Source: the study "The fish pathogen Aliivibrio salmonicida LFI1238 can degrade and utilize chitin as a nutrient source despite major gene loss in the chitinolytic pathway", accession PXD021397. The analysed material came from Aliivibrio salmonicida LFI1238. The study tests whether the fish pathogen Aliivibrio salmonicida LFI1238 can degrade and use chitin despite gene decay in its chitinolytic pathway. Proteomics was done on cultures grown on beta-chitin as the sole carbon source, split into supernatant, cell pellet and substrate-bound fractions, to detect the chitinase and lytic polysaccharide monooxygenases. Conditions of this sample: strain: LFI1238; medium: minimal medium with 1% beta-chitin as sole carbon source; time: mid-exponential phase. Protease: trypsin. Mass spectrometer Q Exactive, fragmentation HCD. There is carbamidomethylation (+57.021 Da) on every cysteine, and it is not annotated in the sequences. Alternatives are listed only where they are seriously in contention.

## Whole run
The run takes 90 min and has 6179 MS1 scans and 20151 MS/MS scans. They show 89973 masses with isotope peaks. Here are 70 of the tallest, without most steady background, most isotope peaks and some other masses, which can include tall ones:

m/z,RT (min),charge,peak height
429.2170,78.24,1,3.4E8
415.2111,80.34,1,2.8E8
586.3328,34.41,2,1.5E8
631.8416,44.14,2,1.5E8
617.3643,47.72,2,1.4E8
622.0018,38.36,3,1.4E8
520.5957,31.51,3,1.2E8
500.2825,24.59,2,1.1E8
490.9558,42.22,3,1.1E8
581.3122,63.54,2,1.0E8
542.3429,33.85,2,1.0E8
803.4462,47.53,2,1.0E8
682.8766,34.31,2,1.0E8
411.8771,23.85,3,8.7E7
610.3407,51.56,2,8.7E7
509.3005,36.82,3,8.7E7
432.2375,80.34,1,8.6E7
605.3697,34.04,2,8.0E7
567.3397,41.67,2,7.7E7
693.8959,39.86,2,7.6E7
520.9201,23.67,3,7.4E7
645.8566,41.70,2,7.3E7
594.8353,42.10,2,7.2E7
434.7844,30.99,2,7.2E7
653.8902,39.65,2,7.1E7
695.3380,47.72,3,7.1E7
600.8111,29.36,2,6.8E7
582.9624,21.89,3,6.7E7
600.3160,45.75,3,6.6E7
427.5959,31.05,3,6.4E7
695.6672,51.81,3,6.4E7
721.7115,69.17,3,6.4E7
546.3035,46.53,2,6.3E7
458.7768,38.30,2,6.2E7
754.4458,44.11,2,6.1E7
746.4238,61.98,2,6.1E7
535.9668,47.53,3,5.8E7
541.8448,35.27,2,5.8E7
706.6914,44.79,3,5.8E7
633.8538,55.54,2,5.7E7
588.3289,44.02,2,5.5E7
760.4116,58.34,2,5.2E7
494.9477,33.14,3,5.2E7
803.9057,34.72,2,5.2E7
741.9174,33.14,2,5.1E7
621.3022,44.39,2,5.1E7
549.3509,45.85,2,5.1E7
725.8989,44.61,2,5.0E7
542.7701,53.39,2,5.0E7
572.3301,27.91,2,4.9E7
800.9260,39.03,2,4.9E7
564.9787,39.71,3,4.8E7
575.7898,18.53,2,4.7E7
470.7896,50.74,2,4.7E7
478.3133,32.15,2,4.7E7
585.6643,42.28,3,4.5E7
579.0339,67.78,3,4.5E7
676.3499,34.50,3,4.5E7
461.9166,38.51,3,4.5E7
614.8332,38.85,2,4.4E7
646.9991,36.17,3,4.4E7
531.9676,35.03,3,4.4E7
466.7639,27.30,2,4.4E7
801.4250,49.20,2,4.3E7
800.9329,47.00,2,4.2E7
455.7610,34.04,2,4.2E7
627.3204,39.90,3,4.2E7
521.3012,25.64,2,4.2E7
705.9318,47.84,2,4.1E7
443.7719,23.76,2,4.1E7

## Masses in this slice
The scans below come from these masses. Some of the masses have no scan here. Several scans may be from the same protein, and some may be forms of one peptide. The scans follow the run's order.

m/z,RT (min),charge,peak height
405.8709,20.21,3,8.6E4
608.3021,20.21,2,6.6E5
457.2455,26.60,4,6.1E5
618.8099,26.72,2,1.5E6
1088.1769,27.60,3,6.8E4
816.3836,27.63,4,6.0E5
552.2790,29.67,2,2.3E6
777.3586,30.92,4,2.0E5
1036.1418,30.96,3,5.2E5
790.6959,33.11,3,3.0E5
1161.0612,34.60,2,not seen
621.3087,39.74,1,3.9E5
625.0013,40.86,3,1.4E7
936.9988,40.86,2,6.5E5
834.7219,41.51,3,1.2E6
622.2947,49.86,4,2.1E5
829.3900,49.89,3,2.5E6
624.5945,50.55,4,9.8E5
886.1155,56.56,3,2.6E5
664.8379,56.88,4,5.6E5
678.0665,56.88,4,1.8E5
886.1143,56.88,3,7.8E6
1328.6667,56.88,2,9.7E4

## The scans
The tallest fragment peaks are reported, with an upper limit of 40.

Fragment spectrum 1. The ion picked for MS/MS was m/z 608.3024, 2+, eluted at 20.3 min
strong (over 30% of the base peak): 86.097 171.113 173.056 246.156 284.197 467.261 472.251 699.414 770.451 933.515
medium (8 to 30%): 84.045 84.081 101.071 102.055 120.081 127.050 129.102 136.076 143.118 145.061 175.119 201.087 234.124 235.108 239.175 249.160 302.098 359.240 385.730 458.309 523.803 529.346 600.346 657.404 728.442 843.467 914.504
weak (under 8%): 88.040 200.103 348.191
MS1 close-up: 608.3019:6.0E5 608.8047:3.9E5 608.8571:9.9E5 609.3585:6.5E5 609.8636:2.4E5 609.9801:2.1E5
Assignments:
imm L/I	86.097
y2	246.156
b2	173.056
y1	175.119
imm E	102.055
y5	529.346
y8	843.467
y3	359.240
y7	728.442
b3	302.098
y6	657.404
a2	145.061
y4	458.309
imm Q	101.071
imm E-H2O	84.045
y9	914.504
imm D	88.040
Likeliest peptide: GDEADAQAVLAR (confidence 99%)
Source protein: Periplasmic chaperone PpiD (VSAL_I0823, B6EHK8)
Likely also present: GLLYAVKPEAR, charge 2, m/z 608.86; its peaks: b2 171.113, b3 284.197, y4 472.251, y5 600.346, y6 699.414, y7 770.451, y8 933.515

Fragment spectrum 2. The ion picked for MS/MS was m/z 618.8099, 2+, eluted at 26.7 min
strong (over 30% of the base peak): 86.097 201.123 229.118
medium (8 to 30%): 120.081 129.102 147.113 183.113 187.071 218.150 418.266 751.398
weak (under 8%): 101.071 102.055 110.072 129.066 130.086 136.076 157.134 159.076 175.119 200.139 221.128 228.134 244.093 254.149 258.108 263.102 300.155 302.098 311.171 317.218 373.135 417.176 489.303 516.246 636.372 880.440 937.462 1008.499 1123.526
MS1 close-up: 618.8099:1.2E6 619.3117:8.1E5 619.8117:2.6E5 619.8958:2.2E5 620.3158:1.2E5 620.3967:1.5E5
Assignments:
imm L/I	86.097
b2	229.118
a2	201.123
y2	218.150
y1-H2O	129.102
y1	147.113
int. DA	187.071
imm F	120.081
y7	751.398
y4	418.266
y9	937.462
y6	636.372
imm E	102.055
int. DA-CO	159.076
y10	1008.499
y3	317.218
y2-H2O	200.139
y5	489.303
y1-NH3	130.086
int. AG	129.066
b3	300.155
y11	1123.526
int. DAGE	373.135
int. DAG	244.093
int. AGE	258.108
int. AG-CO	101.071
y8	880.440
int. DF	263.102
int. GED	302.098
Likeliest peptide: LDAGEDFATVAK (confidence 99%)
Source protein: Periplasmic chaperone PpiD (VSAL_I0823, B6EHK8)

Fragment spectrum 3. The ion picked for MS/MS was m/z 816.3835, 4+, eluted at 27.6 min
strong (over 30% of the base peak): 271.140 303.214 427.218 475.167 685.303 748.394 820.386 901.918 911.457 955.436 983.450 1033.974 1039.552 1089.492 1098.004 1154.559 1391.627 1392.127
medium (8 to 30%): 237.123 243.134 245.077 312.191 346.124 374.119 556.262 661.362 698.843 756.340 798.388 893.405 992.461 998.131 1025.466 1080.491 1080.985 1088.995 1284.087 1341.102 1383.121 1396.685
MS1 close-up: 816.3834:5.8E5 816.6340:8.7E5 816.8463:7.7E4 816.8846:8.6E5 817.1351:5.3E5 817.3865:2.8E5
Assignments:
y16(2+)	1033.974
y22(2+) M+1	1392.127
b3	271.140
y14(2+)	901.918
y17-NH3(2+)	1089.492
y15(2+)	983.450
y6	748.394
int. PITDEE	685.303
y13(2+)	820.386
y2	303.214
y22(2+)	1391.627
y8	1039.552
y7	911.457
y17(2+)	1098.004
int. PITD	427.218
b9	955.436
int. TDEE	475.167
int. DE	245.077
y11(2+)	698.843
int. PIT	312.191
y22-NH3(2+)	1383.121
int. PITDE	556.262
y16-NH3(2+)	1025.466
int. DEE	374.119
y11	1396.685
y17-H2O(2+)	1088.995
y24(3+)	998.131
y5	661.362
int. TDE	346.124
y21(2+)	1341.102
y14-NH3(2+)	893.405
int. EI	243.134
Likeliest peptide: AQAPITDEEIQTYYNENQDKYSTQEKR (confidence 99%)
Source protein: Periplasmic chaperone PpiD (VSAL_I0823, B6EHK8)

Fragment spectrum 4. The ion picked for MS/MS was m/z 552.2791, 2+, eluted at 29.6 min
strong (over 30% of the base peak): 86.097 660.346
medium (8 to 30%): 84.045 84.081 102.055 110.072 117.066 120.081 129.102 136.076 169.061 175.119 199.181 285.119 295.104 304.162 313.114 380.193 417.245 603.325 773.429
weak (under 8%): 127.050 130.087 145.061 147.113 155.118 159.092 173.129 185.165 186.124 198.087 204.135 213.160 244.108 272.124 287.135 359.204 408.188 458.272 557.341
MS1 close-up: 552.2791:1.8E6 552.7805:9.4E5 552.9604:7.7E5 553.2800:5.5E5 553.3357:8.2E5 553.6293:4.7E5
Assignments:
imm L/I	86.097
y5	660.346
y1	175.119
b4-H2O	313.114
y3	417.245
b2-H2O	169.061
y2	304.162
a1	102.055
int. GS-CO	117.066
y4	603.325
imm E-H2O	84.045
y6	773.429
imm W	159.092
int. GW	244.108
int. GS	145.061
y2-NH3	287.135
int. GS-H2O	127.050
Likeliest peptide: EGGSLGWIER (confidence 99%)
Source protein: Periplasmic chaperone PpiD (VSAL_I0823, B6EHK8)

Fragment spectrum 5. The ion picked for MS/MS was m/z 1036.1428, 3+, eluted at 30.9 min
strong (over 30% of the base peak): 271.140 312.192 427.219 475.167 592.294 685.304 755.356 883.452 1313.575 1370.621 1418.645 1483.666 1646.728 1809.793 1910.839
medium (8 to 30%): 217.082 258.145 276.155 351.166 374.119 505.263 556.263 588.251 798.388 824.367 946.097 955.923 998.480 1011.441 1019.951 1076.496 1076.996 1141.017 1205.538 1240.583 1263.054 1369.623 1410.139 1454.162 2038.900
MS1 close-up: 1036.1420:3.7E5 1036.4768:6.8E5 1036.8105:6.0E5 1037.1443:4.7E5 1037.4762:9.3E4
Relative to scan 3, the neutral mass is about 156.10 Da lighter. The peaks in common include that scan's b3. Moved by the same mass: scan 3's y5 to 505.263 (y4 here), y6 to 592.294 (y5 here), y7 to 755.356 (y6 here), y8 to 883.452 (y7 here), y11 to 1240.583 (y10 here).
Assignments:
b3	271.140
y21(2+)	1313.575
int. PITDEE	685.304
y23(2+)	1418.645
int. PITD	427.219
y5	592.294
y13	1646.728
y6	755.356
y12	1483.666
int. TDEE	475.167
y7	883.452
int. PIT	312.192
y15	1910.839
y14	1809.793
y8	998.480
y10	1240.583
y19(2+)	1205.538
y17(2+) M+1	1076.996
y4	505.263
y16-NH3(2+)	1011.441
y15(2+)	955.923
y23-NH3(2+)	1410.139
int. DEE	374.119
int. PITDE	556.263
y2-H2O	258.145
y16(2+)	1019.951
y24(2+)	1454.162
y11	1369.623
y18(2+)	1141.017
y16	2038.900
int. TD	217.082
y17(2+)	1076.496
y20(2+)	1263.054
y2	276.155
y23(3+)	946.097
b4-NH3	351.166
Likeliest peptide: AQAPITDEEIQTYYNENQDKYSTQEK (confidence 99%)
Source protein: Periplasmic chaperone PpiD (VSAL_I0823, B6EHK8)

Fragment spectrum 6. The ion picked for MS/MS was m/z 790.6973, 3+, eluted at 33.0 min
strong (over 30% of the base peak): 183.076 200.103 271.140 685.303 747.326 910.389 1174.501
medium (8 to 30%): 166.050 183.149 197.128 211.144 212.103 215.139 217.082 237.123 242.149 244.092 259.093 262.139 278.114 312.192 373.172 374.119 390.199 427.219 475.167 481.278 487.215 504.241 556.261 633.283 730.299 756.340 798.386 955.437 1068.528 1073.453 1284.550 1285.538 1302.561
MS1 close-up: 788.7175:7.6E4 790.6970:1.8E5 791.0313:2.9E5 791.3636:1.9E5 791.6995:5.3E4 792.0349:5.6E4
Compared with scan 5, this peptide measures about 736.34 Da lighter. Shared peaks include scan 5's b3. Moved by the same mass: that scan's y8 to 262.139 (y2 here), y10 to 504.241 (y4 here), y11 to 633.283 (y5 here), y12 to 747.326 (y6 here), y13 to 910.389 (y7 here).
Assignments:
b2	200.103
y7	910.389
y6	747.326
b3	271.140
y9	1174.501
b2-NH3	183.076
int. PITDEE	685.303
y4	504.241
y8	1073.453
b9	955.437
int. PITD	427.219
int. PI-CO	183.149
y5	633.283
int. TDEE	475.167
y10-NH3	1285.538
y2	262.139
int. EE	259.093
int. PITDE	556.261
int. PIT	312.192
int. NE	244.092
b10	1068.528
int. PI	211.144
int. DEE	374.119
int. IT	215.139
y10	1302.561
y4-NH3	487.215
int. IT-H2O	197.128
y3	390.199
y3-NH3	373.172
y10-H2O	1284.550
int. YN	278.114
int. TD	217.082
b5	481.278
int. IQ	242.149
y6-NH3	730.299
Likeliest peptide: AQAPITDEEIQTYYNENQDK (confidence 99%)
Source protein: Periplasmic chaperone PpiD (VSAL_I0823, B6EHK8)

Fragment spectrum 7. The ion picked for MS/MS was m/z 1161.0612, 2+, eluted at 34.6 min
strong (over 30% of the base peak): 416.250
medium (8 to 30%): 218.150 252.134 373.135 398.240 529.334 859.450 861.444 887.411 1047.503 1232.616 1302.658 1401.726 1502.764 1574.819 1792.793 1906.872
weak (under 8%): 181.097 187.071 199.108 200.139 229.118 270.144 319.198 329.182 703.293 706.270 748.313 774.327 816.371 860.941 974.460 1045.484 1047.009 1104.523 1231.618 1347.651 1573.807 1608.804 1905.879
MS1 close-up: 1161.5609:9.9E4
Compared with scan 2, this peptide measures about 1084.50 Da heavier. Recurring here: scan 2's b2 and y2. Moved by the same mass: that scan's y1 to 1231.618 (y11 here), y3 to 1401.726 (y13 here), y4 to 1502.764 (y14 here), y5 to 1573.807 (y15 here).
Assignments:
y4	416.250
y12	1302.658
y2	218.150
y5	529.334
y4-H2O	398.240
y14	1502.764
int. DAGE	373.135
b18 M+1	1906.872
b17	1792.793
int. PTA-H2O	252.134
y13	1401.726
y8	859.450
y21(2+)	1104.523
int. PT-H2O	181.097
int. AKE	329.182
y3	319.198
b18	1905.879
int. PTA	270.144
b7	748.313
y11	1231.618
y2-H2O	200.139
b2	229.118
y16(2+)	860.941
b13	1347.651
int. PT	199.108
y20(2+)	1047.009
y15	1573.807
int. DA	187.071
Likeliest peptide: LDAGEDFATVAKEDSQDIPTAK (confidence 99%)
Source protein: Periplasmic chaperone PpiD (VSAL_I0823, B6EHK8)

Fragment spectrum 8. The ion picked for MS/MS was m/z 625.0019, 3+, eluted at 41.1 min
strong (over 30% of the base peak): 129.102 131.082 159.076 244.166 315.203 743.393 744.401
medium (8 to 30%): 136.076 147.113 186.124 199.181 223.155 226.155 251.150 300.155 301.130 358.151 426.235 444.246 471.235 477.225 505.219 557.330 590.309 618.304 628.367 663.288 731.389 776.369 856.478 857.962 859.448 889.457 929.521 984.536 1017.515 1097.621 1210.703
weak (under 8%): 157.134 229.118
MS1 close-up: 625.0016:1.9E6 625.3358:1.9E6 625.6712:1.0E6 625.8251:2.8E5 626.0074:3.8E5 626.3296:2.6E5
Assignments:
a2	131.082
y2	244.166
b2	159.076
y1-H2O	129.102
y7	743.393
y3	315.203
int. GYH	358.151
y6	628.367
y10	1097.621
y4	444.246
int. FGYH	505.219
int. LDA	300.155
y8	856.478
imm Y	136.076
y5	557.330
y1	147.113
y2-H2O	226.155
b6	663.288
b7	776.369
int. GYHI	471.235
y9	984.536
int. HI	251.150
b8	889.457
y15(2+)	857.962
y11	1210.703
int. HI-CO	223.155
b9	1017.515
int. YH	301.130
y4-H2O	426.235
int. LD	229.118
Likeliest peptide: SAFGYHIIQLDAIEAPK (confidence 99%)
Source protein: Periplasmic chaperone PpiD (VSAL_I0823, B6EHK8)

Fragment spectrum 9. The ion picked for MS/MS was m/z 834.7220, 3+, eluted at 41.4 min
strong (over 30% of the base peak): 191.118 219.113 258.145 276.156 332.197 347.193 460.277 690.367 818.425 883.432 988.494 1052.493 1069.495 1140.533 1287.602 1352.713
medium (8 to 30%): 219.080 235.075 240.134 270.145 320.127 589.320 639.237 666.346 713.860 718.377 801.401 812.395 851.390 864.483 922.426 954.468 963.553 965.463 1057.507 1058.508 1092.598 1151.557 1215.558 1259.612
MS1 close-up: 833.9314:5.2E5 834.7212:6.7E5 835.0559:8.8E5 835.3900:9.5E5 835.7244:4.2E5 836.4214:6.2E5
Assignments:
a2	191.118
b11	1140.533
b2	219.113
y9	1052.493
b10	1069.495
b12	1287.602
y3	347.193
y6	690.367
y4	460.277
y9-CH4SO	988.494
y2-H2O	258.145
b3	332.197
y7	818.425
y2	276.156
b8	883.432
y7-NH3	801.401
y10	1215.558
y5	589.320
y8	965.463
a12	1259.612
b9	954.468
b7	812.395
y10-CH4SO	1151.557
int. SM[Oxidation]	235.075
Likeliest peptide: AFLVDEHAADAFYSM[Oxidation]QTELAEK (confidence 99%)
Source protein: Periplasmic chaperone PpiD (VSAL_I0823, B6EHK8)

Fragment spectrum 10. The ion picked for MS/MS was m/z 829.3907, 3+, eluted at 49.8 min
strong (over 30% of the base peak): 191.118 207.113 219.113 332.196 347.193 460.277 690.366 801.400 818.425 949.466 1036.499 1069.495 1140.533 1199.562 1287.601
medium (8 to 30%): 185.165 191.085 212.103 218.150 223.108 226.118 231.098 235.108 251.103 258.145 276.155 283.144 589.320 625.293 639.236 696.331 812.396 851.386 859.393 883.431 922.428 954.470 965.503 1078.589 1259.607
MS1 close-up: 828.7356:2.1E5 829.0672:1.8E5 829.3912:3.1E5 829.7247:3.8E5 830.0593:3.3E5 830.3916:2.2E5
Compared with scan 9, the neutral mass is about 15.99 Da lighter. Shared peaks include scan 9's b11, b12, y2, y3, y4, y5, y6 and y7. Shifted by that mass: scan 9's y8 to 949.466, y9 to 1036.499, y10 to 1199.562.
Assignments:
b11	1140.533
y9	1036.499
a2	191.118
y6	690.366
b2	219.113
b12	1287.601
b10	1069.495
y3	347.193
y7	818.425
y8	949.466
y4	460.277
y10	1199.562
b3	332.196
y7-NH3	801.400
y2-H2O	258.145
y5	589.320
b8	883.431
b9	954.470
y2	276.155
b7	812.396
a12	1259.607
int. YS-CO	223.108
int. TE	231.098
int. YS	251.103
Likeliest peptide: AFLVDEHAADAFYSMQTELAEK (confidence 99%)
Source protein: Periplasmic chaperone PpiD (VSAL_I0823, B6EHK8)

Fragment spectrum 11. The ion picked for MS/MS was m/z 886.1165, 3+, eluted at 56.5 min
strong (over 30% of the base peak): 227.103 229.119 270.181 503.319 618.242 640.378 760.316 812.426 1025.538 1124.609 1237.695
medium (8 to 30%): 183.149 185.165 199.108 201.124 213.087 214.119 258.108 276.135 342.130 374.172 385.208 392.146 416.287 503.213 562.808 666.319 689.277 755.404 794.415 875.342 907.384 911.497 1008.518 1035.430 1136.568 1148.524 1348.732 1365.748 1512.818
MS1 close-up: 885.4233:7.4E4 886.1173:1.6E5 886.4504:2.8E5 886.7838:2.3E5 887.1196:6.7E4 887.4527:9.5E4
Assignments:
y8	812.426
y6	640.378
y10	1025.538
int. PE	227.103
y11	1124.609
int. ID	229.119
int. PEFED	618.242
y5	503.319
y12	1237.695
b3	270.181
int. FQ	276.135
int. PEFE	503.213
int. PEF	374.172
y9	911.497
int. DPE	342.130
int. PE-CO	199.108
y7	755.404
y14	1512.818
b4	385.208
int. ID-CO	201.124
y4	416.287
int. DP	213.087
y10-NH3	1008.518
int. PEFEDA	689.277
y8-H2O	794.415
y13-NH3	1348.732
int. VN	214.119
y21(2+)	1136.568
y13	1365.748
int. FED	392.146
y11(2+)	562.808
int. DAA	258.108
Likeliest peptide: GVIDPEFEDAAFQLVNVGDHSGLVK (confidence 99%)
Source protein: Periplasmic chaperone PpiD (VSAL_I0823, B6EHK8)

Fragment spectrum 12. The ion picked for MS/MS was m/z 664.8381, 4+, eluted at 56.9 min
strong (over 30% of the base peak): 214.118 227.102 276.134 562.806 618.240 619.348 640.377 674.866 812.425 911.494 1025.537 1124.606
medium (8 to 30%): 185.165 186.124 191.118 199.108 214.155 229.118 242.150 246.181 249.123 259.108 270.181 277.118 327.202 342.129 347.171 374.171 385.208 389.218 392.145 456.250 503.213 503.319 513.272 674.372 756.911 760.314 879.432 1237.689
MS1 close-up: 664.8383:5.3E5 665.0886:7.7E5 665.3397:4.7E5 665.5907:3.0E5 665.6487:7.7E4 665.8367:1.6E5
The same neutral mass as scan 11, in a different charge state and at about the same time. The peaks in common include that scan's y5, y6, y8, y9, y10, y11, y11(2+) and y12.
Assignments:
y8	812.425
y10	1025.537
int. FQ	276.134
int. PEFED	618.240
int. PE	227.102
y11	1124.606
y6	640.377
y13-NH3(2+)	674.866
y11(2+)	562.806
int. VN	214.118
y12(2+)	619.348
y9	911.494
y10(2+)	513.272
int. PEFE	503.213
int. DPE	342.129
y12	1237.689
int. PEF	374.171
int. PE-CO	199.108
b4	385.208
int. ID	229.118
y5	503.319
int. VN-CO	186.124
int. EF-CO	249.123
int. FQL	389.218
int. QL-CO	214.155
y13-H2O(2+)	674.372
int. AFQ	347.171
b3	270.181
int. EF	277.118
y14(2+)	756.911
int. LVN	327.202
y2	246.181
y9(2+)	456.250
int. QL	242.150
int. EF-H2O	259.108
int. FED	392.145
Likeliest peptide: GVIDPEFEDAAFQLVNVGDHSGLVK (confidence 90%)
Source protein: Periplasmic chaperone PpiD (VSAL_I0823, B6EHK8)

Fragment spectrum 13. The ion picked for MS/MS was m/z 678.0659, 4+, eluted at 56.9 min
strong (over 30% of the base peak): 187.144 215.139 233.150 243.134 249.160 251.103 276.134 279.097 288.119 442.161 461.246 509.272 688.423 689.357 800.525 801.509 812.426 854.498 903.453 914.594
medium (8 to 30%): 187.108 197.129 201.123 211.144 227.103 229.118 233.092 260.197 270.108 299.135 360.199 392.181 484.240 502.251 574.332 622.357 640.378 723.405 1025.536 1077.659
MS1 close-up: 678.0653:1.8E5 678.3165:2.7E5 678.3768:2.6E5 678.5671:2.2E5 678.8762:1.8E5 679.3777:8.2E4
Assignments:
y8	812.426
y6-H2O	622.357
y10	1025.536
y6	640.378
Likeliest peptide: GVIDPEFEDAAFQLVNVGDHSGLVK and an iron(III) ion in place of three protons (+52.911 Da), position not fixed by the fragments (confidence 40%)
Source protein: Periplasmic chaperone PpiD (VSAL_I0823, B6EHK8), if the peptide is right

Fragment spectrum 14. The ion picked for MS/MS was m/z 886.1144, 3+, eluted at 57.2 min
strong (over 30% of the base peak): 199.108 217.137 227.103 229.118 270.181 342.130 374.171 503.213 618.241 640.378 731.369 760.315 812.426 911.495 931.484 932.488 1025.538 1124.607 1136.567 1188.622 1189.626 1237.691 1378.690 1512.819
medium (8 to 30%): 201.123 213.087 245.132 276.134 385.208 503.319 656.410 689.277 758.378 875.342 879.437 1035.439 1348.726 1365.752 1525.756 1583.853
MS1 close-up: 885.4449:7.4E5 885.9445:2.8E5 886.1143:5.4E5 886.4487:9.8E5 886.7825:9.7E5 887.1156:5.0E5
The same neutral mass as scan 12, in a different charge state and at about the same time. The peaks in common include scan 12's b4, y5, y6, y8, y9, y10, y11 and y12.
Assignments:
y10	1025.538
y8	812.426
int. PE	227.103
y11	1124.607
y6	640.378
int. ID	229.118
y12	1237.691
int. PEFED	618.241
int. PE-CO	199.108
y21(2+)	1136.567
y14	1512.819
int. PEF	374.171
int. DPE	342.130
int. PEFE	503.213
y9	911.495
b3	270.181
y5	503.319
int. FQ	276.134
int. DP	213.087
y13	1365.752
y15	1583.853
b4	385.208
int. ID-CO	201.123
int. PEFEDA	689.277
b7	758.378
y13-NH3	1348.726
Likeliest peptide: GVIDPEFEDAAFQLVNVGDHSGLVK (confidence 99%)
Source protein: Periplasmic chaperone PpiD (VSAL_I0823, B6EHK8)

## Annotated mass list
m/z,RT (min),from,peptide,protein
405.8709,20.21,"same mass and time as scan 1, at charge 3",GDEADAQAVLAR,Periplasmic chaperone PpiD (B6EHK8)
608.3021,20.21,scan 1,GDEADAQAVLAR,Periplasmic chaperone PpiD (B6EHK8)
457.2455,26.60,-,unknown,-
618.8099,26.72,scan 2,LDAGEDFATVAK,Periplasmic chaperone PpiD (B6EHK8)
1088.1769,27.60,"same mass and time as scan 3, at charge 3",AQAPITDEEIQTYYNENQDKYSTQEKR,Periplasmic chaperone PpiD (B6EHK8)
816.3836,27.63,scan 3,AQAPITDEEIQTYYNENQDKYSTQEKR,Periplasmic chaperone PpiD (B6EHK8)
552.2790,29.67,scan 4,EGGSLGWIER,Periplasmic chaperone PpiD (B6EHK8)
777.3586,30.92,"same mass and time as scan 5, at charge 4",AQAPITDEEIQTYYNENQDKYSTQEK,Periplasmic chaperone PpiD (B6EHK8)
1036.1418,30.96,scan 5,AQAPITDEEIQTYYNENQDKYSTQEK,Periplasmic chaperone PpiD (B6EHK8)
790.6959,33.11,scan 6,AQAPITDEEIQTYYNENQDK,Periplasmic chaperone PpiD (B6EHK8)
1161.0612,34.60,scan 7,LDAGEDFATVAKEDSQDIPTAK,Periplasmic chaperone PpiD (B6EHK8)
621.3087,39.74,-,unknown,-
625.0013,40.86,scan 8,SAFGYHIIQLDAIEAPK,Periplasmic chaperone PpiD (B6EHK8)
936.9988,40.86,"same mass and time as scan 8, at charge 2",SAFGYHIIQLDAIEAPK,Periplasmic chaperone PpiD (B6EHK8)
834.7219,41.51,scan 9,AFLVDEHAADAFYSM[Oxidation]QTELAEK,Periplasmic chaperone PpiD (B6EHK8)
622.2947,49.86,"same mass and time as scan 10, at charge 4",AFLVDEHAADAFYSMQTELAEK,Periplasmic chaperone PpiD (B6EHK8)
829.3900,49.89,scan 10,AFLVDEHAADAFYSMQTELAEK,Periplasmic chaperone PpiD (B6EHK8)
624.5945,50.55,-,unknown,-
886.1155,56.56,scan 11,GVIDPEFEDAAFQLVNVGDHSGLVK,Periplasmic chaperone PpiD (B6EHK8)
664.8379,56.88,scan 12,GVIDPEFEDAAFQLVNVGDHSGLVK,Periplasmic chaperone PpiD (B6EHK8)
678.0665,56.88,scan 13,GVIDPEFEDAAFQLVNVGDHSGLVK + an iron(III) ion in place of three protons (+52.911 Da) (site open) (only a guess),"Periplasmic chaperone PpiD (B6EHK8), if the peptide is right"
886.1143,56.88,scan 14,GVIDPEFEDAAFQLVNVGDHSGLVK,Periplasmic chaperone PpiD (B6EHK8)
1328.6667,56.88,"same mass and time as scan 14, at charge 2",GVIDPEFEDAAFQLVNVGDHSGLVK,Periplasmic chaperone PpiD (B6EHK8)

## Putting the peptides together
- Scans 1, 2, 3, 4, 5, 6, 7, 8, 9, 10, 11, 12 and 14: 10 peptides of Periplasmic chaperone PpiD (VSAL_I0823, B6EHK8). These scans cover residues 245-271, 280-365 and 378-399 of its 618 residues. Scan 13 may belong here too.